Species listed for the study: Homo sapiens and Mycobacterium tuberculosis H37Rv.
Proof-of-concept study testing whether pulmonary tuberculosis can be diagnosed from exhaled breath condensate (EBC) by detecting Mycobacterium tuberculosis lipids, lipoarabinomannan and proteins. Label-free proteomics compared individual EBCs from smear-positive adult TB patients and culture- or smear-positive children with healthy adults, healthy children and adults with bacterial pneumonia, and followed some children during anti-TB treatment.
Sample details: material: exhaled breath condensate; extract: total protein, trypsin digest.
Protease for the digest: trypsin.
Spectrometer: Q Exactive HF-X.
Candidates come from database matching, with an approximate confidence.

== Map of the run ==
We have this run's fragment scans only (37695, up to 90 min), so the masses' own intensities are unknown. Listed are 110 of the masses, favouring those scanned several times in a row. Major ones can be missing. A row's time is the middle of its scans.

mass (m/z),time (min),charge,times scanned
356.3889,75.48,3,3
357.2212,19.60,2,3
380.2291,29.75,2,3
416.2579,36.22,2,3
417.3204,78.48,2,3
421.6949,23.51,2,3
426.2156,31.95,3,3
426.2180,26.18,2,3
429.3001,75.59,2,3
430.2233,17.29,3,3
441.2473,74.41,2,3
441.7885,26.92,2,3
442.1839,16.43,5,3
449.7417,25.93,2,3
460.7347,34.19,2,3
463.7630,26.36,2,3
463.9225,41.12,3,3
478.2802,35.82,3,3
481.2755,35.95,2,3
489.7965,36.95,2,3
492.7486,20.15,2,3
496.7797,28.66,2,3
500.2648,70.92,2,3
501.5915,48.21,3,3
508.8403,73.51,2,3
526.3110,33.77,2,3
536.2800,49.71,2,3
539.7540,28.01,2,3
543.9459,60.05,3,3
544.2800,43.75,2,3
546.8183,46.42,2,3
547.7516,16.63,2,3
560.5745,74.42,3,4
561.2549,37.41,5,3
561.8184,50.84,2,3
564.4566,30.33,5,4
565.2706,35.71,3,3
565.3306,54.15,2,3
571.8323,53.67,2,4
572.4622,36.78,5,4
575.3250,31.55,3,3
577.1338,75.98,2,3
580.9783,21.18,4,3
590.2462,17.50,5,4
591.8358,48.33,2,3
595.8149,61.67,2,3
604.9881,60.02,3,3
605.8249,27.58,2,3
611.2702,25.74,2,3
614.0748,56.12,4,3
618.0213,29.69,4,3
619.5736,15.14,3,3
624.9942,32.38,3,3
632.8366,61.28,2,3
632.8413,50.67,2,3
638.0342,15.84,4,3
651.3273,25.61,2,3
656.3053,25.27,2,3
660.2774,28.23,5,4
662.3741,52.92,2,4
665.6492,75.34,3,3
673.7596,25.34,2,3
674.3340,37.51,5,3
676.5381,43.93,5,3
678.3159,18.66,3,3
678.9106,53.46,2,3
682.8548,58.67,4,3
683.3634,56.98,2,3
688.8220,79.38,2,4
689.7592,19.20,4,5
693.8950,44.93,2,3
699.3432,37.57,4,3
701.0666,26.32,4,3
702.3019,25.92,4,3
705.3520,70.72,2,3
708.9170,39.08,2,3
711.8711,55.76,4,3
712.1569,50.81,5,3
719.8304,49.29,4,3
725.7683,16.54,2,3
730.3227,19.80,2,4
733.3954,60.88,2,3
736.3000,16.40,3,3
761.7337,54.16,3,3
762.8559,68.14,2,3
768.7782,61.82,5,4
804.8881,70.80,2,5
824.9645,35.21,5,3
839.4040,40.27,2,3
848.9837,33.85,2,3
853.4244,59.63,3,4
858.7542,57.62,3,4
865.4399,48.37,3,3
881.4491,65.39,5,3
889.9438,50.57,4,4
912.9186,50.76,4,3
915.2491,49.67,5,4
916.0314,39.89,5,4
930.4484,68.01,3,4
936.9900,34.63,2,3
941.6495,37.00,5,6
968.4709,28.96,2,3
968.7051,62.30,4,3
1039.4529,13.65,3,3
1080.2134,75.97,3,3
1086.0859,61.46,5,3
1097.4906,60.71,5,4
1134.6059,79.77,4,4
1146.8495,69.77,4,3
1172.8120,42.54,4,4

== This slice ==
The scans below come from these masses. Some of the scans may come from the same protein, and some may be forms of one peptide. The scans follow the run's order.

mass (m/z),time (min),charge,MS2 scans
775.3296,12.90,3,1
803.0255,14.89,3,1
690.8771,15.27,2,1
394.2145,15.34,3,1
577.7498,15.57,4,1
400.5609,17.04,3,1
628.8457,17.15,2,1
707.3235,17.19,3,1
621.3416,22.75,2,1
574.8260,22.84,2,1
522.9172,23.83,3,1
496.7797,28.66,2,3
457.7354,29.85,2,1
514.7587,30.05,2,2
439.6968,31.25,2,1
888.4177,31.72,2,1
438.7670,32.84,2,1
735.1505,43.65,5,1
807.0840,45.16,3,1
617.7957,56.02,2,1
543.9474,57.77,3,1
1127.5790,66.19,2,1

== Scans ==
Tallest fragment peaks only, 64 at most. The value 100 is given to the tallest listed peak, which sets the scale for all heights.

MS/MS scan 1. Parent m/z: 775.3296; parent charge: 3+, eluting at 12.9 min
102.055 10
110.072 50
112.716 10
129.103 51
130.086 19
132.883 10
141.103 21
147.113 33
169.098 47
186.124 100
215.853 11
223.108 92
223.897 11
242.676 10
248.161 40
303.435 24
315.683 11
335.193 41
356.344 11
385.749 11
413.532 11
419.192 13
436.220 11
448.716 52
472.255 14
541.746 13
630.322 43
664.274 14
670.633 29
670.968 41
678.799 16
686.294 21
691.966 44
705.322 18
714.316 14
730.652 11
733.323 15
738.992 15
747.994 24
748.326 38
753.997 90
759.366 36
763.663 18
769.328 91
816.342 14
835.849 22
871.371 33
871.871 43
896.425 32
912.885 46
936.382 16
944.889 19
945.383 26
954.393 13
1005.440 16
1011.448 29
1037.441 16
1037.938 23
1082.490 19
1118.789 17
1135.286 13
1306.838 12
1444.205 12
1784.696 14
Matches:
1. SYK(+57.02)M(+15.99)ADEAGSEADHEGTHSTK, 0.80
2. (+57.02)-SYKM(+15.99)ADEAGSEADHEGTHSTK, 0.10
Source protein: Fibrinogen alpha chain (FGA, P02671)
Ion assignments for the first candidate:
m/z 102.06: imm. E
m/z 110.07: imm. H
m/z 129.10: y(1)-H2O
m/z 130.09: y(1)-NH3
m/z 147.11: y(1)
m/z 223.11: a(2)
m/z 248.16: y(2)
m/z 335.19: y(3)
m/z 419.19: b(3)-NH3
m/z 436.22: b(3)
m/z 448.72: y(8) 2+
m/z 472.26: y(4)
m/z 541.75: y(10) 2+
m/z 630.32: y(6)
m/z 691.97: y(19) 3+
m/z 705.32: b(6)-CH4SO
m/z 754.00: precursor-CH4SO 3+
m/z 759.37: y(7)
m/z 835.85: y(16) 2+
m/z 871.37: y(17) 2+
m/z 871.87: y(17) 2+ iso1
m/z 896.43: y(8)
m/z 912.89: y(18)-CH4SO 2+
m/z 936.38: y(18)-NH3 2+
m/z 944.89: y(18) 2+
m/z 945.38: y(18) 2+ iso1
m/z 1005.44: y(19)-CH4SO 2+
m/z 1011.45: y(9)
m/z 1037.44: y(19) 2+
m/z 1037.94: y(19) 2+ iso1
m/z 1082.49: y(10)

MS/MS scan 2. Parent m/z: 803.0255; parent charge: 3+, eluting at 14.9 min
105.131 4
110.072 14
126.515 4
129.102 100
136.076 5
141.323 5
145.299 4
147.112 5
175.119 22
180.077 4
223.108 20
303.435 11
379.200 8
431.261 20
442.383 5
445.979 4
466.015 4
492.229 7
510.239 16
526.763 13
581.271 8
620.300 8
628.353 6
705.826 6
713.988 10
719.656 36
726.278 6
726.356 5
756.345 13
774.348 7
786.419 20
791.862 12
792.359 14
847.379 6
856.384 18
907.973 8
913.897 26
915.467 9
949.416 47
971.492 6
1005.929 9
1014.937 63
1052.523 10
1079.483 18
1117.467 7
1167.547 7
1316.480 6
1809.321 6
Matches:
1. SYKMADEAGSEADHEGTHSTKR, 0.99
Source protein: Fibrinogen alpha chain (FGA, P02671)
Ion assignments:
m/z 110.07: imm. H
m/z 136.08: imm. Y
m/z 175.12: y(1)
m/z 223.11: a(2)
m/z 379.20: b(3)
m/z 492.23: b(4)-H2O
m/z 510.24: b(4)
m/z 526.76: y(9) 2+
m/z 581.27: b(5)
m/z 628.35: y(5)
m/z 719.66: y(20) 3+
m/z 756.35: y(14) 2+
m/z 786.42: y(7)
m/z 791.86: y(15) 2+
m/z 792.36: y(15) 2+ iso1
m/z 847.38: y(16)-H2O 2+
m/z 856.38: y(16) 2+
m/z 913.90: y(17) 2+
m/z 915.47: y(8)
m/z 949.42: y(18) 2+
m/z 1005.93: y(19)-H2O 2+
m/z 1014.94: y(19) 2+
m/z 1052.52: y(9)
m/z 1167.55: y(10)

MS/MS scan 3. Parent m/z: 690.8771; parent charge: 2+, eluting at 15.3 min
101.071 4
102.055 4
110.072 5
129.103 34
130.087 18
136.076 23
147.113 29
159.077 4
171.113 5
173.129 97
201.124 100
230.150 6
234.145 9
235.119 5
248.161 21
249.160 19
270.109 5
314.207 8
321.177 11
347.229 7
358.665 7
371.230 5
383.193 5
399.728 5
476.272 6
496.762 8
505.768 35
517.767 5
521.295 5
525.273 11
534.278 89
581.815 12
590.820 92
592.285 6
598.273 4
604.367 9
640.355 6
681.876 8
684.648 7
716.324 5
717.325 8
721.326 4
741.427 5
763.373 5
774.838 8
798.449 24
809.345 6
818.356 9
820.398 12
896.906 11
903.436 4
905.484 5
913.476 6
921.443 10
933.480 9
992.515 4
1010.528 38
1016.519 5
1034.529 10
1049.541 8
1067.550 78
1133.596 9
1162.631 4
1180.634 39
Matches:
1. TVIGPDGHKEVTK, 0.99
Source protein: Fibrinogen alpha chain (FGA, P02671)
Ion assignments:
m/z 102.06: imm. E
m/z 110.07: imm. H
m/z 129.10: y(1)-H2O
m/z 130.09: y(1)-NH3
m/z 147.11: y(1)
m/z 171.11: internal IG
m/z 173.13: a(2)
m/z 201.12: b(2)
m/z 230.15: y(2)-H2O
m/z 248.16: y(2)
m/z 270.11: internal GPD
m/z 314.21: b(3)
m/z 347.23: y(3)
m/z 371.23: b(4)
m/z 383.19: internal IGPD
m/z 399.73: y(7) 2+
m/z 476.27: y(4)
m/z 496.76: y(9)-H2O 2+
m/z 505.77: y(9) 2+
m/z 517.77: b(10) 2+
m/z 525.27: y(10)-H2O 2+
m/z 534.28: y(10) 2+
m/z 581.82: y(11)-H2O 2+
m/z 590.82: y(11) 2+
m/z 604.37: y(5)
m/z 640.36: y(12) 2+
m/z 681.88: precursor-H2O 2+
m/z 741.43: y(6)
m/z 798.45: y(7)
m/z 905.48: b(9)
m/z 913.48: y(8)
m/z 992.52: y(9)-H2O
m/z 1010.53: y(9)
m/z 1016.52: b(10)-H2O
m/z 1034.53: b(10)
m/z 1049.54: y(10)-H2O
m/z 1067.55: y(10)
m/z 1133.60: b(11)
m/z 1162.63: y(11)-H2O
m/z 1180.63: y(11)

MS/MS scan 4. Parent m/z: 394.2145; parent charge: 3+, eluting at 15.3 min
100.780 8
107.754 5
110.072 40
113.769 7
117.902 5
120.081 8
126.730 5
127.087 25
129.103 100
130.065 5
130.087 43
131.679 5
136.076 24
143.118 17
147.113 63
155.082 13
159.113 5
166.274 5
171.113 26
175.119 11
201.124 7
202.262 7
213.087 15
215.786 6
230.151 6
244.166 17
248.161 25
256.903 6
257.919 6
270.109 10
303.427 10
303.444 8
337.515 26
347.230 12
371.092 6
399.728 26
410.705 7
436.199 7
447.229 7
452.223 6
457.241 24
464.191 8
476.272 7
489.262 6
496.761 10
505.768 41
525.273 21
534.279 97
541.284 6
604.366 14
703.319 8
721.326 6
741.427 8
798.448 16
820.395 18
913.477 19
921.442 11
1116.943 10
Relative to scan 3, the neutral mass is about 200.12 Da lighter. Recurring here: scan 3's y(4), y(5), y(6), y(7), y(7) 2+, y(8), y(9) 2+ and y(10) 2+. Shifted by that mass: that scan's b(4) to 171.11 (b(2) here).
Matches:
1. IGPDGHKEVTK, 0.99
Source protein: Fibrinogen alpha chain (FGA, P02671)
Ion assignments:
m/z 110.07: imm. H
m/z 127.09: internal GP-CO
m/z 129.10: y(1)-H2O
m/z 130.09: y(1)-NH3
m/z 143.12: a(2)
m/z 147.11: y(1)
m/z 155.08: internal GP
m/z 171.11: b(2)
m/z 201.12: internal VT
m/z 213.09: internal PD
m/z 230.15: y(2)-H2O
m/z 248.16: y(2)
m/z 270.11: internal GPD
m/z 337.52: y(9) 3+
m/z 347.23: y(3)
m/z 399.73: y(7) 2+
m/z 452.22: internal GHKE
m/z 457.24: y(8) 2+
m/z 476.27: y(4)
m/z 496.76: y(9)-H2O 2+
m/z 505.77: y(9) 2+
m/z 525.27: y(10)-H2O 2+
m/z 534.28: y(10) 2+
m/z 604.37: y(5)
m/z 741.43: y(6)
m/z 798.45: y(7)
m/z 913.48: y(8)

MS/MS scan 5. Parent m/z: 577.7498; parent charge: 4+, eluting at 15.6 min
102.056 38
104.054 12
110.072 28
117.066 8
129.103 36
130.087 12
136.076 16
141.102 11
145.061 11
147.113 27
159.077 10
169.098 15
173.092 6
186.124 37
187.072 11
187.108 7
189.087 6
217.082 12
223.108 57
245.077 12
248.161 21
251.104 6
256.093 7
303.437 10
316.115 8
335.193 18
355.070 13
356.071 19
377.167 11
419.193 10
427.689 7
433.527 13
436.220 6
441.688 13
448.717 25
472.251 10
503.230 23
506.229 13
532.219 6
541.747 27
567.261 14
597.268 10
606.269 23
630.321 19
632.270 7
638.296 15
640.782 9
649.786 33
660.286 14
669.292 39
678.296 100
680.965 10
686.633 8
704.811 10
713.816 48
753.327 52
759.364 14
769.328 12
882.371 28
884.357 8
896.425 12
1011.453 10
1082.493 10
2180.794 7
Matches:
1. SYK(+57.02)MADEAGSEADHEGTHSTK, 0.65
2. (+57.02)-SYKMADEAGSEADHEGTHSTK, 0.05
Source protein: Fibrinogen alpha chain (FGA, P02671), if the peptide is right
Ion assignments for the first candidate:
m/z 102.06: imm. E
m/z 104.05: imm. M
m/z 110.07: imm. H
m/z 117.07: internal GS-CO
m/z 129.10: y(1)-H2O
m/z 130.09: y(1)-NH3
m/z 136.08: imm. Y
m/z 145.06: internal GS
m/z 147.11: y(1)
m/z 159.08: internal GT
m/z 187.07: internal AD
m/z 189.09: internal ST
m/z 217.08: internal SE
m/z 223.11: a(2)
m/z 245.08: internal DE
m/z 248.16: y(2)
m/z 251.10: b(2)
m/z 316.12: internal ADE
m/z 335.19: y(3)
m/z 377.17: b(6) 2+
m/z 419.19: b(3)-NH3
m/z 433.53: y(12) 3+
m/z 436.22: b(3)
m/z 441.69: b(7) 2+
m/z 448.72: y(8) 2+
m/z 472.25: y(4)
m/z 503.23: internal K(+57.02)MAD
m/z 506.23: y(9) 2+
m/z 541.75: y(10) 2+
m/z 567.26: b(4)
m/z 597.27: y(11)-H2O 2+
m/z 606.27: y(11) 2+
m/z 630.32: y(6)
m/z 638.30: b(5)
m/z 640.78: y(12)-H2O 2+
m/z 649.79: y(12) 2+
m/z 669.29: y(13)-H2O 2+
m/z 678.30: y(13) 2+
m/z 686.63: y(19) 3+
m/z 704.81: y(14)-H2O 2+
m/z 713.82: y(14) 2+
m/z 753.33: b(6)
m/z 759.36: y(7)
m/z 769.33: y(15)-H2O 2+
m/z 882.37: b(7)
m/z 896.43: y(8)
m/z 1011.45: y(9)
m/z 1082.49: y(10)

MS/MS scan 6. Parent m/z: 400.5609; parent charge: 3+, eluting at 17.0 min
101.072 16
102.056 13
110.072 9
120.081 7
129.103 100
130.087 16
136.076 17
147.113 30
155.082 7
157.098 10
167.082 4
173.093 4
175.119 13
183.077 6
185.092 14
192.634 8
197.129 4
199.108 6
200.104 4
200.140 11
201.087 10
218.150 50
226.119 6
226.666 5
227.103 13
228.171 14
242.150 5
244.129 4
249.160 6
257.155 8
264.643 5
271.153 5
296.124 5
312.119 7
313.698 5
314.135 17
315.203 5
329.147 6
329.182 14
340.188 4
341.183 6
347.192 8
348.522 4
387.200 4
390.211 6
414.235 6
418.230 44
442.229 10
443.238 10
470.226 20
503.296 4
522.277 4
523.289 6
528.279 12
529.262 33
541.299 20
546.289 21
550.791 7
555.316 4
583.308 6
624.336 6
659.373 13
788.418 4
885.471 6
Matches:
1. VKSPELQAEAK, 0.99
Source protein: Apolipoprotein A-II (APOA2, P02652)
Ion assignments:
m/z 101.07: imm. Q
m/z 102.06: imm. E
m/z 129.10: y(1)-H2O
m/z 130.09: y(1)-NH3
m/z 147.11: y(1)
m/z 157.10: internal SP-CO
m/z 167.08: internal SP-H2O
m/z 173.09: internal AE-CO
m/z 183.08: internal AE-H2O
m/z 185.09: internal SP
m/z 199.11: internal PE-CO
m/z 200.10: internal QA
m/z 200.14: y(2)-H2O
m/z 201.09: internal AE
m/z 218.15: y(2)
m/z 227.10: internal PE
m/z 228.17: b(2)
m/z 242.15: internal LQ
m/z 264.64: y(5)-H2O 2+
m/z 271.15: b(5) 2+
m/z 296.12: internal SPE-H2O
m/z 314.14: internal SPE
m/z 315.20: b(3)
m/z 329.15: internal QAE
m/z 329.18: y(3)-H2O
m/z 340.19: internal PEL
m/z 347.19: y(3)
m/z 418.23: y(4)
m/z 442.23: internal KSPE
m/z 443.24: y(8) 2+
m/z 523.29: b(5)-H2O
m/z 528.28: y(5)-H2O
m/z 529.26: y(5)-NH3
m/z 541.30: b(5)
m/z 546.29: y(5)
m/z 659.37: y(6)
m/z 788.42: y(7)
m/z 885.47: y(8)

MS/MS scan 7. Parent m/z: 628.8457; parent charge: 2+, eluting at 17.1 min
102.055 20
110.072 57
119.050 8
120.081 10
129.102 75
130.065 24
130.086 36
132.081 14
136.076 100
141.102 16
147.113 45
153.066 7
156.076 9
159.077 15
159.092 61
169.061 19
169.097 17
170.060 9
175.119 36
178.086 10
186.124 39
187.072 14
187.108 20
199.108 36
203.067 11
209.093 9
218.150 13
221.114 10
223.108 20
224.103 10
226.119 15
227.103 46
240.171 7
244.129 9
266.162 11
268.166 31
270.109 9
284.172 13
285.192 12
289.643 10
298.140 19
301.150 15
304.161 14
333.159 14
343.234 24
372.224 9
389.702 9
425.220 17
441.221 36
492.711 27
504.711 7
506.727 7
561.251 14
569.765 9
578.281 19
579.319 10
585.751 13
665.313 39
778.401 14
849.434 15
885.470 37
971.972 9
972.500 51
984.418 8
Against scan 6, this peptide measures about 57.02 Da heavier. The peaks in common include scan 6's y(1), y(2) and y(8). Shifted by that mass: scan 6's b(2) to 285.19, b(3) to 372.22.
Matches:
1. VK(+57.02)SPELQAEAK, 0.75
Source protein: Apolipoprotein A-II (APOA2, P02652), if the peptide is right
Ion assignments:
m/z 102.06: imm. E
m/z 129.10: y(1)-H2O
m/z 130.09: y(1)-NH3
m/z 147.11: y(1)
m/z 218.15: y(2)
m/z 268.17: b(2)-NH3
m/z 285.19: b(2)
m/z 372.22: b(3)
m/z 885.47: y(8)
m/z 972.50: y(9)

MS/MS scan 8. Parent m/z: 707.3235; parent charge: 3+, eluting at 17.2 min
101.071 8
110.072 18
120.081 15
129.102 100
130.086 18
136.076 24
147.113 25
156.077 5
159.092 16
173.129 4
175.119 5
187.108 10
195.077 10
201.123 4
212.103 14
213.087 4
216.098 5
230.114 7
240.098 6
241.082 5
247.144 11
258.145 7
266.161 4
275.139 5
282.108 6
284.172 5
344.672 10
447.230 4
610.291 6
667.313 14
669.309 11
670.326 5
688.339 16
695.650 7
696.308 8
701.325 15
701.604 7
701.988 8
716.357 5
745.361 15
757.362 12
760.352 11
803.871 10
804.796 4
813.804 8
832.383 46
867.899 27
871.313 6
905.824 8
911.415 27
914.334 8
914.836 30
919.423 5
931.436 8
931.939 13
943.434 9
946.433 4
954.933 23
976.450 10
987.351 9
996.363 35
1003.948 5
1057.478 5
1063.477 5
Matches:
1. RNPSSAGSWNSGSSGPGSTGNR, 0.99
Source protein: Fibrinogen alpha chain (FGA, P02671)
Ion assignments:
m/z 159.09: imm. W
m/z 175.12: y(1)
m/z 212.10: internal GPG
m/z 216.10: internal SAG
m/z 344.67: y(7) 2+
m/z 447.23: y(4)
m/z 670.33: b(7)
m/z 688.34: y(7)
m/z 701.33: precursor-H2O 3+
m/z 745.36: y(8)
m/z 757.36: b(8)
m/z 832.38: y(9)
m/z 919.42: y(10)
m/z 943.43: b(9)
m/z 976.45: y(11)
m/z 1057.48: b(10)
m/z 1063.48: y(12)

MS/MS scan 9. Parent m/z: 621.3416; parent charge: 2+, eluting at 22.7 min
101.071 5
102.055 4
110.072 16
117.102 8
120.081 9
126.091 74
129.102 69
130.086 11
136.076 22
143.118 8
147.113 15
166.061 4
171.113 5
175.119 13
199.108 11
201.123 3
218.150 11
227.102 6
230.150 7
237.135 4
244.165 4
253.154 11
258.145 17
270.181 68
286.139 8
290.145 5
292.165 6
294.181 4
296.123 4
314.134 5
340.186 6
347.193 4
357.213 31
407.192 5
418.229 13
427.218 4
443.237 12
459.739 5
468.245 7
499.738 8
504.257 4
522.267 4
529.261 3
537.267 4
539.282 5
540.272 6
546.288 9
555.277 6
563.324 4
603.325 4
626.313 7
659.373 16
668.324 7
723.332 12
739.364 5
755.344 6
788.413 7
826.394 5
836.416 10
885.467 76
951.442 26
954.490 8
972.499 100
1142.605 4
Against scan 6, the neutral mass is about 42.01 Da heavier. Shared peaks include scan 6's y(2), y(3), y(4), y(5), y(6), y(7), y(8) and y(8) 2+. Moved by the same mass: that scan's b(2) to 270.18, b(3) to 357.21.
Matches:
1. VK(+42.01)SPELQAEAK, 0.90
Source protein: Apolipoprotein A-II (APOA2, P02652)
Ion assignments:
m/z 101.07: imm. Q
m/z 102.06: imm. E
m/z 126.09: imm. K(ac)-NH3
m/z 129.10: y(1)-H2O
m/z 130.09: y(1)-NH3
m/z 143.12: imm. K(ac)
m/z 147.11: y(1)
m/z 199.11: internal PE-CO
m/z 201.12: y(2)-NH3
m/z 218.15: y(2)
m/z 227.10: internal PE
m/z 230.15: internal K(+42.01)S-CO
m/z 253.15: b(2)-NH3
m/z 258.15: internal K(+42.01)S
m/z 270.18: b(2)
m/z 296.12: internal SPE-H2O
m/z 314.13: internal SPE
m/z 340.19: b(3)-NH3
m/z 347.19: y(3)
m/z 357.21: b(3)
m/z 418.23: y(4)
m/z 427.22: internal SPEL
m/z 443.24: y(8) 2+
m/z 468.25: internal PELQ
m/z 504.26: b(9)-NH3 2+
m/z 529.26: y(5)-NH3
m/z 539.28: b(10)-H2O 2+
m/z 546.29: y(5)
m/z 659.37: y(6)
m/z 668.32: internal PELQAE
m/z 788.41: y(7)
m/z 885.47: y(8)
m/z 954.49: y(9)-H2O
m/z 972.50: y(9)
m/z 1142.61: y(10)

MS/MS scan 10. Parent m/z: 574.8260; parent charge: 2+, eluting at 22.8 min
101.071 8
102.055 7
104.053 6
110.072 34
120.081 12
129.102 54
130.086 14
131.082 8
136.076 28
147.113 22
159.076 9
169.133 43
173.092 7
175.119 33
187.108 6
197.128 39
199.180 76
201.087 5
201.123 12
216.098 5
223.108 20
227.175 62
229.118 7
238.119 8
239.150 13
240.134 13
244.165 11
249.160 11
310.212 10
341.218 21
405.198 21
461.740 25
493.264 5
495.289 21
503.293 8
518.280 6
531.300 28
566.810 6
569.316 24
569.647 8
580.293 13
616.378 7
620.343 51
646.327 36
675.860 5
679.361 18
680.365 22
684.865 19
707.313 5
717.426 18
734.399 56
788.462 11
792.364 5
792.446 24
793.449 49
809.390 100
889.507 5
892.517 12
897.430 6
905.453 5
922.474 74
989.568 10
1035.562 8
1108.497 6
Matches:
1. LLIYDNNKR, 0.99
Source protein: Immunoglobulin lambda variable 1-51 (IGLV1-51, P01701)
Ion assignments:
m/z 136.08: imm. Y
m/z 175.12: y(1)
m/z 199.18: a(2)
m/z 227.18: b(2)
m/z 405.20: y(6) 2+
m/z 461.74: y(7) 2+
m/z 518.28: y(8) 2+
m/z 531.30: y(4)
m/z 646.33: y(5)
m/z 792.36: y(6)-NH3
m/z 809.39: y(6)
m/z 905.45: y(7)-NH3
m/z 922.47: y(7)
m/z 1035.56: y(8)

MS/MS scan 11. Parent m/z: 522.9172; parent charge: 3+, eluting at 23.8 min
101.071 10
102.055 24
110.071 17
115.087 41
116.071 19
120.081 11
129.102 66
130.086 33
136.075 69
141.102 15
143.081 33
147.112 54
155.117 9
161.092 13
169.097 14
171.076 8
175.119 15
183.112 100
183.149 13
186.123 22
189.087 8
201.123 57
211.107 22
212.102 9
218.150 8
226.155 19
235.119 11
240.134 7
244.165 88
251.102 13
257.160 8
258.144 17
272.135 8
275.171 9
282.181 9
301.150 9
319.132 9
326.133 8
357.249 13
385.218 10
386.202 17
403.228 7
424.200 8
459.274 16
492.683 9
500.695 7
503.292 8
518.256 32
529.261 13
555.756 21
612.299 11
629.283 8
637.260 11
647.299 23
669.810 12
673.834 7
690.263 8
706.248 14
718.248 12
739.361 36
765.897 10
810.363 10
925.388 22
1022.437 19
Matches:
1. EVDLK(+57.02)DYEDQQK, 0.90
Source protein: Fibrinogen alpha chain (FGA, P02671)
Ion assignments:
m/z 101.07: imm. Q
m/z 102.06: a(1)
m/z 129.10: y(1)-H2O
m/z 130.09: y(1)-NH3
m/z 136.08: imm. Y
m/z 147.11: y(1)
m/z 201.12: a(2)
m/z 211.11: b(2)-H2O
m/z 257.16: y(2)-H2O
m/z 258.14: y(2)-NH3
m/z 275.17: y(2)
m/z 326.13: b(3)-H2O
m/z 385.22: y(3)-H2O
m/z 386.20: y(3)-NH3
m/z 403.23: y(3)
m/z 518.26: y(4)
m/z 529.26: internal DLK(+57.02)D
m/z 555.76: y(8) 2+
m/z 612.30: y(9) 2+
m/z 629.28: y(5)-H2O
m/z 647.30: y(5)
m/z 669.81: y(10) 2+
m/z 739.36: b(6)-H2O
m/z 810.36: y(6)
m/z 925.39: y(7)

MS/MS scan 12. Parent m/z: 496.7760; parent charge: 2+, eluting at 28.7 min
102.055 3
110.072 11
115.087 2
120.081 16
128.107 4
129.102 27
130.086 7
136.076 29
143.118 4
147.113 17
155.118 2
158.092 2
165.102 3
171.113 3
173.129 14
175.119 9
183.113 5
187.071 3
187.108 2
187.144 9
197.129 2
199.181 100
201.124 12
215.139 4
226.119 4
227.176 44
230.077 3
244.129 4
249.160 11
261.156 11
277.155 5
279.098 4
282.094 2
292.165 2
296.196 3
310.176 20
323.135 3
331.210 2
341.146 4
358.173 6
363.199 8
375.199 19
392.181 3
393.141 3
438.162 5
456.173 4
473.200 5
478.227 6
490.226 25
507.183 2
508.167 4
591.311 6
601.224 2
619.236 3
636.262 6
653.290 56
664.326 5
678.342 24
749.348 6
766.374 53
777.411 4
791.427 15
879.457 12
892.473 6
Relative to scan 10, this peptide measures about 156.10 Da lighter. Shared peaks include that scan's b(2). Moved by the same mass: scan 10's y(4) to 375.20 (y(3) here), y(5) to 490.23 (y(4) here), y(6) to 653.29 (y(5) here), y(7) to 766.37 (y(6) here), y(8) to 879.46 (y(7) here).
Matches:
1. LLIYDNNK, 0.99
Source protein: Immunoglobulin lambda variable 1-51 (IGLV1-51, P01701)
Ion assignments:
m/z 129.10: y(1)-H2O
m/z 130.09: y(1)-NH3
m/z 136.08: imm. Y
m/z 147.11: y(1)
m/z 199.18: a(2)
m/z 227.18: b(2)
m/z 230.08: internal DN
m/z 244.13: y(2)-NH3
m/z 249.16: internal IY-CO
m/z 261.16: y(2)
m/z 277.16: internal IY
m/z 279.10: internal YD
m/z 358.17: y(3)-NH3
m/z 375.20: y(3)
m/z 392.18: internal IYD
m/z 393.14: internal YDN
m/z 473.20: y(4)-NH3
m/z 490.23: y(4)
m/z 507.18: internal YDNN
m/z 636.26: y(5)-NH3
m/z 653.29: y(5)
m/z 749.35: y(6)-NH3
m/z 766.37: y(6)
m/z 879.46: y(7)

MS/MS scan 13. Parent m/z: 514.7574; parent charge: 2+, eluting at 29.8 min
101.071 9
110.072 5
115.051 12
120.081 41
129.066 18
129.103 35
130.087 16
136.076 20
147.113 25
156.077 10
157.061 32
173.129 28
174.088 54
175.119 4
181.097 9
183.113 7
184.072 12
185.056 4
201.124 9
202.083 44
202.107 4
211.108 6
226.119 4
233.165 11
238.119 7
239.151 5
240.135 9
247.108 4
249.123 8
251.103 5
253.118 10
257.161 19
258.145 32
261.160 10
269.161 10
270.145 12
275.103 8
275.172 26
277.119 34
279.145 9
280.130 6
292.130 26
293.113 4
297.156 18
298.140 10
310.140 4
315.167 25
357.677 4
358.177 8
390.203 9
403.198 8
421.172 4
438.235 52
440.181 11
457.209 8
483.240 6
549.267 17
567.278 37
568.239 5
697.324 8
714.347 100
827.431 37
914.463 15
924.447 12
Matches:
1. NSLFEYQK, 0.99
Source protein: Fibrinogen alpha chain (FGA, P02671)
Ion assignments:
m/z 101.07: imm. Q
m/z 120.08: imm. F
m/z 129.10: y(1)-H2O
m/z 130.09: y(1)-NH3
m/z 136.08: imm. Y
m/z 147.11: y(1)
m/z 173.13: internal SL-CO
m/z 174.09: a(2)
m/z 183.11: internal SL-H2O
m/z 184.07: b(2)-H2O
m/z 185.06: b(2)-NH3
m/z 201.12: internal SL
m/z 202.08: b(2)
m/z 233.17: internal LF-CO
m/z 249.12: internal FE-CO
m/z 257.16: y(2)-H2O
m/z 258.15: y(2)-NH3
m/z 261.16: internal LF
m/z 275.10: internal EY-H2O
m/z 275.17: y(2)
m/z 277.12: internal FE
m/z 292.13: internal YQ
m/z 293.11: internal EY
m/z 297.16: b(3)-H2O
m/z 298.14: b(3)-NH3
m/z 315.17: b(3)
m/z 357.68: y(5) 2+
m/z 390.20: internal LFE
m/z 421.17: internal EYQ
m/z 438.24: y(3)
m/z 440.18: internal FEY
m/z 549.27: y(4)-H2O
m/z 567.28: y(4)
m/z 568.24: internal FEYQ
m/z 697.32: y(5)-NH3
m/z 714.35: y(5)
m/z 827.43: y(6)
m/z 914.46: y(7)

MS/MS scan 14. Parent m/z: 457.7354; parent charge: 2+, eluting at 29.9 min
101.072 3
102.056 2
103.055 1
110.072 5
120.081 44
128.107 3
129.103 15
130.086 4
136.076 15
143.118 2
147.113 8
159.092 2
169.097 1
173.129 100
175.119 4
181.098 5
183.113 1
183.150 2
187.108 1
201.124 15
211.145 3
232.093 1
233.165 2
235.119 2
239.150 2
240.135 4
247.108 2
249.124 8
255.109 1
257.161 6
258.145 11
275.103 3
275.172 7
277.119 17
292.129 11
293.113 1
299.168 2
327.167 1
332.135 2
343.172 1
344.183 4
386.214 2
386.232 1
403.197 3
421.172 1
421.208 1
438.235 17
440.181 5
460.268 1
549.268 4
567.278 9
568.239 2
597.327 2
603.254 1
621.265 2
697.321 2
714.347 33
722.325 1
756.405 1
Against scan 13, this peptide measures about 114.04 Da lighter. The peaks in common include scan 13's y(1), y(2), y(3), y(4) and y(5). Shifted by that mass: that scan's b(3) to 201.12 (b(2) here).
Matches:
1. SLFEYQK, 0.99
Source protein: Fibrinogen alpha chain (FGA, P02671)
Ion assignments:
m/z 101.07: imm. Q
m/z 102.06: imm. E
m/z 120.08: imm. F
m/z 129.10: y(1)-H2O
m/z 130.09: y(1)-NH3
m/z 136.08: imm. Y
m/z 147.11: y(1)
m/z 173.13: a(2)
m/z 183.11: b(2)-H2O
m/z 201.12: b(2)
m/z 249.12: internal FE-CO
m/z 257.16: y(2)-H2O
m/z 258.15: y(2)-NH3
m/z 275.10: internal EY-H2O
m/z 275.17: y(2)
m/z 277.12: internal FE
m/z 292.13: internal YQ
m/z 293.11: internal EY
m/z 421.17: internal EYQ
m/z 421.21: y(3)-NH3
m/z 438.24: y(3)
m/z 440.18: internal FEY
m/z 549.27: y(4)-H2O
m/z 567.28: y(4)
m/z 568.24: internal FEYQ
m/z 697.32: y(5)-NH3
m/z 714.35: y(5)

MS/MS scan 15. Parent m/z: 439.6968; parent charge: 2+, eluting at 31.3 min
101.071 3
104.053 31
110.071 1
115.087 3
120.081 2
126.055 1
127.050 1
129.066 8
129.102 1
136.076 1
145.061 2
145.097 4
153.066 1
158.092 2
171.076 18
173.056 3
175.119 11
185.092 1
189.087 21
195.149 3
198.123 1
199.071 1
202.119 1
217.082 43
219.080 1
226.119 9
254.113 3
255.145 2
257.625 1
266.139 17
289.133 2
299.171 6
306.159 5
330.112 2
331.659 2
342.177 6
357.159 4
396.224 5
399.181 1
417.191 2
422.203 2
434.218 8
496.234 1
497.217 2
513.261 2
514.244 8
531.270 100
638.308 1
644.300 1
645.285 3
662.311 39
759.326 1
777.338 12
Matches:
1. TDMPQMR, 0.99
Source protein: Fibrinogen alpha chain (FGA, P02671)
Ion assignments:
m/z 101.07: imm. Q
m/z 104.05: imm. M
m/z 158.09: y(1)-NH3
m/z 175.12: y(1)
m/z 189.09: a(2)
m/z 198.12: internal PQ-CO
m/z 199.07: b(2)-H2O
m/z 217.08: b(2)
m/z 226.12: internal PQ
m/z 257.63: y(4)-NH3 2+
m/z 266.14: y(4) 2+
m/z 289.13: y(2)-NH3
m/z 306.16: y(2)
m/z 330.11: b(3)-H2O
m/z 331.66: y(5) 2+
m/z 357.16: internal MPQ
m/z 417.19: y(3)-NH3
m/z 434.22: y(3)
m/z 513.26: y(4)-H2O
m/z 514.24: y(4)-NH3
m/z 531.27: y(4)
m/z 645.29: y(5)-NH3
m/z 662.31: y(5)
m/z 759.33: y(6)-H2O
m/z 777.34: y(6)

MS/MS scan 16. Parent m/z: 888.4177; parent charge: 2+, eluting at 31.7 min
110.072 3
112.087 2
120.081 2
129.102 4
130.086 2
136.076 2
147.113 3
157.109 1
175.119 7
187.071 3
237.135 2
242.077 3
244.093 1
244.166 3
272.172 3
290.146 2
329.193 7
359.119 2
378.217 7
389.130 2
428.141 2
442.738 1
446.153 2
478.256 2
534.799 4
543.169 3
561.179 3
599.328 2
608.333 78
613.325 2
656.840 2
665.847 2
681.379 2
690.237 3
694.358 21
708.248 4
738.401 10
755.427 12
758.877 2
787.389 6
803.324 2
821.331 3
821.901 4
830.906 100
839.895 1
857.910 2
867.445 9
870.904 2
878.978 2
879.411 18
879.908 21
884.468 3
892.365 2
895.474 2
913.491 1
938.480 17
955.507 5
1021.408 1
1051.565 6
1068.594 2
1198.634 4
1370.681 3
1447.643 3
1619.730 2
Matches:
1. DSGEGDFLAEGGGVRGPR, 0.99
Source protein: Fibrinogen alpha chain (FGA, P02671)
Ion assignments:
m/z 112.09: imm. R-NH3
m/z 120.08: imm. F
m/z 157.11: y(1)-H2O
m/z 175.12: y(1)
m/z 187.07: internal GE
m/z 242.08: b(3)-H2O
m/z 244.09: internal GEG
m/z 272.17: y(2)
m/z 329.19: y(3)
m/z 359.12: internal GEGD
m/z 389.13: b(4)
m/z 428.14: b(5)-H2O
m/z 442.74: y(9) 2+
m/z 446.15: b(5)
m/z 478.26: y(10) 2+
m/z 534.80: y(11) 2+
m/z 543.17: b(6)-H2O
m/z 561.18: b(6)
m/z 599.33: y(12)-H2O 2+
m/z 608.33: y(12) 2+
m/z 656.84: y(13)-H2O 2+
m/z 665.85: y(13) 2+
m/z 681.38: y(7)-NH3
m/z 690.24: b(7)-H2O
m/z 694.36: y(14) 2+
m/z 708.25: b(7)
m/z 738.40: y(8)-NH3
m/z 755.43: y(8)
m/z 758.88: y(15) 2+
m/z 787.39: y(16) 2+
m/z 803.32: b(8)-H2O
m/z 821.33: b(8)
m/z 821.90: y(17)-H2O 2+
m/z 830.91: y(17) 2+
m/z 867.45: y(9)-NH3
m/z 879.41: precursor-H2O 2+
m/z 879.91: precursor-NH3 2+
m/z 884.47: y(9)
m/z 892.37: b(9)
m/z 938.48: y(10)-NH3
m/z 955.51: y(10)
m/z 1021.41: b(10)
m/z 1051.57: y(11)-NH3
m/z 1068.59: y(11)
m/z 1198.63: y(12)-NH3
m/z 1370.68: y(14)-NH3
m/z 1447.64: b(15)

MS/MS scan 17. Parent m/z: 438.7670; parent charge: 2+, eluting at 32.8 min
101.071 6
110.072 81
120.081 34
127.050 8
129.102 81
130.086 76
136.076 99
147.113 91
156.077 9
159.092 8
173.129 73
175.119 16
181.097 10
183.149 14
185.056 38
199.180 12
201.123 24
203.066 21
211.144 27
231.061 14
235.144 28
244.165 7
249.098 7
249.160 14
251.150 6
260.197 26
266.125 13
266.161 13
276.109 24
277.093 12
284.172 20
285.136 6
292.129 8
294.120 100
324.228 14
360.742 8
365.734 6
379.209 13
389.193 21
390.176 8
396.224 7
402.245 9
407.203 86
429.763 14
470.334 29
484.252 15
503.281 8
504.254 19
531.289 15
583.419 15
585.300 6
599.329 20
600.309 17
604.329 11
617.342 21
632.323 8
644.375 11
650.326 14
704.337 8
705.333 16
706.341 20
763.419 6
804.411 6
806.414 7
Matches:
1. (+27.99)-QHLPLIK, 0.85
Source protein: Fibrinogen alpha chain (FGA, P02671)
Ion assignments:
m/z 101.07: imm. Q
m/z 110.07: imm. H
m/z 129.10: y(1)-H2O
m/z 130.09: y(1)-NH3
m/z 147.11: y(1)
m/z 183.15: internal LP-CO
m/z 211.14: internal LP
m/z 251.15: internal HL
m/z 260.20: y(2)
m/z 266.13: a(2)
m/z 276.11: b(2)-H2O
m/z 277.09: b(2)-NH3
m/z 294.12: b(2)
m/z 324.23: internal LPL
m/z 360.74: y(6) 2+
m/z 379.21: a(3)
m/z 389.19: b(3)-H2O
m/z 390.18: b(3)-NH3
m/z 407.20: b(3)
m/z 429.76: precursor-H2O 2+
m/z 470.33: y(4)
m/z 504.25: b(4)
m/z 583.42: y(5)
m/z 599.33: b(5)-H2O
m/z 600.31: b(5)-NH3
m/z 617.34: b(5)

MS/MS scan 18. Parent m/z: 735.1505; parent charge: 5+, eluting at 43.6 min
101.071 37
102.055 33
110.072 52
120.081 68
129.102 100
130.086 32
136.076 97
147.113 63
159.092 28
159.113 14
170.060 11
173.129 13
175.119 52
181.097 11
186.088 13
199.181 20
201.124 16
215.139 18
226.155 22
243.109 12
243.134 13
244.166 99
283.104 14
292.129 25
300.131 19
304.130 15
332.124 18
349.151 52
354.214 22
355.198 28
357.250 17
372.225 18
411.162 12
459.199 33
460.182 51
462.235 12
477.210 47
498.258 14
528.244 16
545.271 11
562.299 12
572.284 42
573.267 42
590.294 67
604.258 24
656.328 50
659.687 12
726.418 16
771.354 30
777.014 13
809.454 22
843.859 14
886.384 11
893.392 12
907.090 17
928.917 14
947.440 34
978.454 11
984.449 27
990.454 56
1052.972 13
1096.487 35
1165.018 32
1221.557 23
Matches: unknown

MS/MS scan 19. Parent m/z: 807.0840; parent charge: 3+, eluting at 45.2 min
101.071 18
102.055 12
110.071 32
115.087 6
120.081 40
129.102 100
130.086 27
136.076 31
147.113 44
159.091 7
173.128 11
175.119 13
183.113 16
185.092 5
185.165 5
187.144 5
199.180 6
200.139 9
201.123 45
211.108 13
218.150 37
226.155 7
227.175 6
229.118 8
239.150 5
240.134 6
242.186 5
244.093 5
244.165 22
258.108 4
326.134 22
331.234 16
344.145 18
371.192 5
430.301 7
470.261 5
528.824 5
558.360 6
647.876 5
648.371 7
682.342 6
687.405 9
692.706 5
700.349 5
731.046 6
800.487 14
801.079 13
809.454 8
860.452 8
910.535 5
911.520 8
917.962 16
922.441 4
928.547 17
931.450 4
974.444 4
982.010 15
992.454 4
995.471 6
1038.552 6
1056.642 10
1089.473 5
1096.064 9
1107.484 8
Relative to scan 11, this peptide measures about 852.50 Da heavier. The peaks in common include that scan's y(1). Shifted by that mass, divided by the ion's charge: that scan's y(8) 2+ to 982.01 (y(16) 2+ here), y(9) 2+ to 1038.55 (y(17) 2+ here), y(10) 2+ to 1096.06 (y(18) 2+ here).
Matches:
1. EVDLKDYEDQQKQLEQVIAK, 0.99
Source protein: Fibrinogen alpha chain (FGA, P02671)
Ion assignments:
m/z 101.07: imm. Q
m/z 102.06: a(1)
m/z 129.10: y(1)-H2O
m/z 130.09: y(1)-NH3
m/z 136.08: imm. Y
m/z 147.11: y(1)
m/z 200.14: y(2)-H2O
m/z 201.12: a(2)
m/z 211.11: b(2)-H2O
m/z 218.15: y(2)
m/z 229.12: b(2)
m/z 242.19: internal LK
m/z 244.09: internal DQ
m/z 258.11: internal EQ
m/z 326.13: b(3)-H2O
m/z 331.23: y(3)
m/z 344.15: b(3)
m/z 371.19: internal QLE
m/z 430.30: y(4)
m/z 470.26: internal LEQV
m/z 528.82: y(9) 2+
m/z 558.36: y(5)
m/z 647.88: y(11)-H2O 2+
m/z 648.37: y(11)-NH3 2+
m/z 682.34: b(6)-H2O
m/z 687.41: y(6)
m/z 692.71: y(17) 3+
m/z 700.35: b(6)
m/z 731.05: y(18) 3+
m/z 800.49: y(7)
m/z 801.08: precursor-H2O 3+
m/z 860.45: y(14) 2+
m/z 910.54: y(8)-H2O
m/z 911.52: y(8)-NH3
m/z 917.96: y(15) 2+
m/z 922.44: b(15)-H2O 2+
m/z 928.55: y(8)
m/z 931.45: b(15) 2+
m/z 974.44: b(8)-H2O
m/z 982.01: y(16) 2+
m/z 992.45: b(8)
m/z 995.47: b(16) 2+
m/z 1038.55: y(17) 2+
m/z 1056.64: y(9)
m/z 1089.47: b(9)-H2O
m/z 1096.06: y(18) 2+
m/z 1107.48: b(9)

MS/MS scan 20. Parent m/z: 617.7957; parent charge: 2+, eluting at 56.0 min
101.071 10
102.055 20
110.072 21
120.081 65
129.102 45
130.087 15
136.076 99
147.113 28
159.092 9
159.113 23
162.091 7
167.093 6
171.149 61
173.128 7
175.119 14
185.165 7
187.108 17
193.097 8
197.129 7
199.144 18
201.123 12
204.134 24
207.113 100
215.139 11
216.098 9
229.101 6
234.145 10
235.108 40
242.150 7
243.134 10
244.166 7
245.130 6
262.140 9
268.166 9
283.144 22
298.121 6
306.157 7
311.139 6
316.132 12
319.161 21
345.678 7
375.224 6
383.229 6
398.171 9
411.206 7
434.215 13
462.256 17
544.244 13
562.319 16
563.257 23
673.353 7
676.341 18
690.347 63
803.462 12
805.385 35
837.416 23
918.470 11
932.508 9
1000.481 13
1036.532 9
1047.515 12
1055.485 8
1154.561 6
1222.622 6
Matches:
1. SFYFPMSIDK, 0.99
Source protein: Coagulation factor XIII B chain (F13B, P05160)
Ion assignments:
m/z 120.08: imm. F
m/z 129.10: y(1)-H2O
m/z 130.09: y(1)-NH3
m/z 136.08: imm. Y
m/z 147.11: y(1)
m/z 173.13: internal SI-CO
m/z 201.12: internal SI
m/z 207.11: a(2)
m/z 229.10: internal PM
m/z 235.11: b(2)
m/z 245.13: internal FP
m/z 262.14: y(2)
m/z 283.14: internal FY-CO
m/z 298.12: internal PMS-H2O
m/z 311.14: internal FY
m/z 316.13: internal PMS
m/z 345.68: y(6) 2+
m/z 375.22: y(3)
m/z 398.17: b(3)
m/z 462.26: y(4)
m/z 544.24: internal PMSID
m/z 690.35: y(6)
m/z 837.42: y(7)
m/z 1000.48: y(8)

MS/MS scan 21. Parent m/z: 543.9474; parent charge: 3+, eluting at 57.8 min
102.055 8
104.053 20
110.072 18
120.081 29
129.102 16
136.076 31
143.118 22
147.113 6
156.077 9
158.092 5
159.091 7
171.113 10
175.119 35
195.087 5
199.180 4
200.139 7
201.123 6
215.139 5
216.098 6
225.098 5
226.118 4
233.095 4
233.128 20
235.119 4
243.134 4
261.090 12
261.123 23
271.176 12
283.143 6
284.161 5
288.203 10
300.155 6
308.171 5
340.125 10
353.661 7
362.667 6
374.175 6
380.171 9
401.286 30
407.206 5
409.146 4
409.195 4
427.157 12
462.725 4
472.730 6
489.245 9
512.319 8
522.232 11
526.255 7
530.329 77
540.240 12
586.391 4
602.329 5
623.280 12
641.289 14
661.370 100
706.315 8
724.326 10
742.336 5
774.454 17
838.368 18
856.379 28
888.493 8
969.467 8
Matches:
1. DSHSLTTNIMEILR, 0.99
Source protein: Fibrinogen alpha chain (FGA, P02671)
Ion assignments:
m/z 102.06: imm. E
m/z 104.05: imm. M
m/z 110.07: imm. H
m/z 158.09: y(1)-NH3
m/z 175.12: y(1)
m/z 201.12: internal SL
m/z 215.14: internal LT
m/z 216.10: internal TN
m/z 225.10: internal SH
m/z 233.10: internal ME-CO
m/z 243.13: internal EI
m/z 261.09: internal ME
m/z 271.18: y(2)-NH3
m/z 288.20: y(2)
m/z 340.13: b(3)
m/z 362.67: b(7)-H2O 2+
m/z 374.18: internal IME
m/z 401.29: y(3)
m/z 409.15: b(4)-H2O
m/z 427.16: b(4)
m/z 512.32: y(4)-H2O
m/z 522.23: b(5)-H2O
m/z 530.33: y(4)
m/z 540.24: b(5)
m/z 623.28: b(6)-H2O
m/z 641.29: b(6)
m/z 661.37: y(5)
m/z 724.33: b(7)-H2O
m/z 742.34: b(7)
m/z 774.45: y(6)
m/z 838.37: b(8)-H2O
m/z 856.38: b(8)
m/z 888.49: y(7)
m/z 969.47: b(9)

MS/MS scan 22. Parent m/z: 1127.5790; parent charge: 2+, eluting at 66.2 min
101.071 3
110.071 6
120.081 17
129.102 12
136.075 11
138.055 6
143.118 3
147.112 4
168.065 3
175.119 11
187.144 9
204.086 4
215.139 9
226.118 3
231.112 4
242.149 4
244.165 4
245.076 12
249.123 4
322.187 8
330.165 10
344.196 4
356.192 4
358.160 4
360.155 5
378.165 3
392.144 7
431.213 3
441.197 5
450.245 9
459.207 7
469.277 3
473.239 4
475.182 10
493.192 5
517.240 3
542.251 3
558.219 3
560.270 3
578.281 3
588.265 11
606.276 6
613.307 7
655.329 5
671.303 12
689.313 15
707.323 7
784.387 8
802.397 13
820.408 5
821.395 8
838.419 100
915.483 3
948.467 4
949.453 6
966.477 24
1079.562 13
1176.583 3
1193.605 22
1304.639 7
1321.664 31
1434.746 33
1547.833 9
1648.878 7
Matches:
1. TLDEFTIIQNLQPQYQFR, 0.99
Source protein: Complement C1r subcomponent (C1R, P00736)
Ion assignments:
m/z 101.07: imm. Q
m/z 120.08: imm. F
m/z 136.08: imm. Y
m/z 175.12: y(1)
m/z 187.14: a(2)
m/z 215.14: b(2)
m/z 226.12: internal QP
m/z 231.11: internal FT-H2O
m/z 242.15: internal IQ
m/z 245.08: internal DE
m/z 249.12: internal FT
m/z 322.19: y(2)
m/z 330.17: b(3)
m/z 356.19: internal IQN
m/z 358.16: internal LDE
m/z 360.16: internal EFT-H2O
m/z 378.17: internal EFT
m/z 392.14: internal DEF
m/z 431.21: a(4)
m/z 441.20: b(4)-H2O
m/z 450.25: y(3)
m/z 459.21: b(4)
m/z 469.28: internal IIQN
m/z 493.19: internal DEFT
m/z 517.24: internal QPQY
m/z 578.28: a(5)
m/z 588.27: b(5)-H2O
m/z 606.28: b(5)
m/z 613.31: y(4)
m/z 689.31: b(6)-H2O
m/z 707.32: b(6)
m/z 802.40: b(7)-H2O
m/z 820.41: b(7)
m/z 821.40: y(6)-NH3
m/z 838.42: y(6)
m/z 915.48: b(8)-H2O
m/z 949.45: y(7)-NH3
m/z 966.48: y(7)
m/z 1079.56: y(8)
m/z 1176.58: y(9)-NH3
m/z 1193.61: y(9)
m/z 1304.64: y(10)-NH3
m/z 1321.66: y(10)
m/z 1434.75: y(11)
m/z 1547.83: y(12)
m/z 1648.88: y(13)

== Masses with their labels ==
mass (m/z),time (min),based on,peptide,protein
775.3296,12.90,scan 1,SYK(+57.02)M(+15.99)ADEAGSEADHEGTHSTK (site uncertain),FGA
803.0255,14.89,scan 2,SYKMADEAGSEADHEGTHSTKR,FGA
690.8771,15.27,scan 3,TVIGPDGHKEVTK,FGA
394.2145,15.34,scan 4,IGPDGHKEVTK,FGA
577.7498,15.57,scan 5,SYK(+57.02)MADEAGSEADHEGTHSTK (uncertain),"FGA, if the peptide is right"
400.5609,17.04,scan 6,VKSPELQAEAK,APOA2
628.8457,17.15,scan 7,VK(+57.02)SPELQAEAK (uncertain),"APOA2, if the peptide is right"
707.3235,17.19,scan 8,RNPSSAGSWNSGSSGPGSTGNR,FGA
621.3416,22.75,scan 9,VK(+42.01)SPELQAEAK,APOA2
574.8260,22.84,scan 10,LLIYDNNKR,IGLV1-51
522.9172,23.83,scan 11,EVDLK(+57.02)DYEDQQK,FGA
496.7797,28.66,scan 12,LLIYDNNK,IGLV1-51
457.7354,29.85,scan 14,SLFEYQK,FGA
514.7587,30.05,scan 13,NSLFEYQK,FGA
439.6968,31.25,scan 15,TDMPQMR,FGA
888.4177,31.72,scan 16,DSGEGDFLAEGGGVRGPR,FGA
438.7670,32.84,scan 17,(+27.99)-QHLPLIK,FGA
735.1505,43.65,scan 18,unknown,-
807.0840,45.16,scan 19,EVDLKDYEDQQKQLEQVIAK,FGA
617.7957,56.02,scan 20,SFYFPMSIDK,F13B
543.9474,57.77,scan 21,DSHSLTTNIMEILR,FGA
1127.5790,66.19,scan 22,TLDEFTIIQNLQPQYQFR,C1R

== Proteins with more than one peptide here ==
- Scans 1, 2, 3, 4, 8, 11, 13, 14, 15, 16, 17, 19 and 21: 13 peptides of Fibrinogen alpha chain (FGA, P02671). These scans cover residues 21-38, 90-97, 101-114, 191-210, 219-225, 252-258, 287-308, 468-480 and 600-621 of its 866 residues. Scan 5 may belong here too.
- Scans 10 and 12: 2 peptides of Immunoglobulin lambda variable 1-51 (IGLV1-51, P01701). These scans cover residues 66-74 of its 117 residues.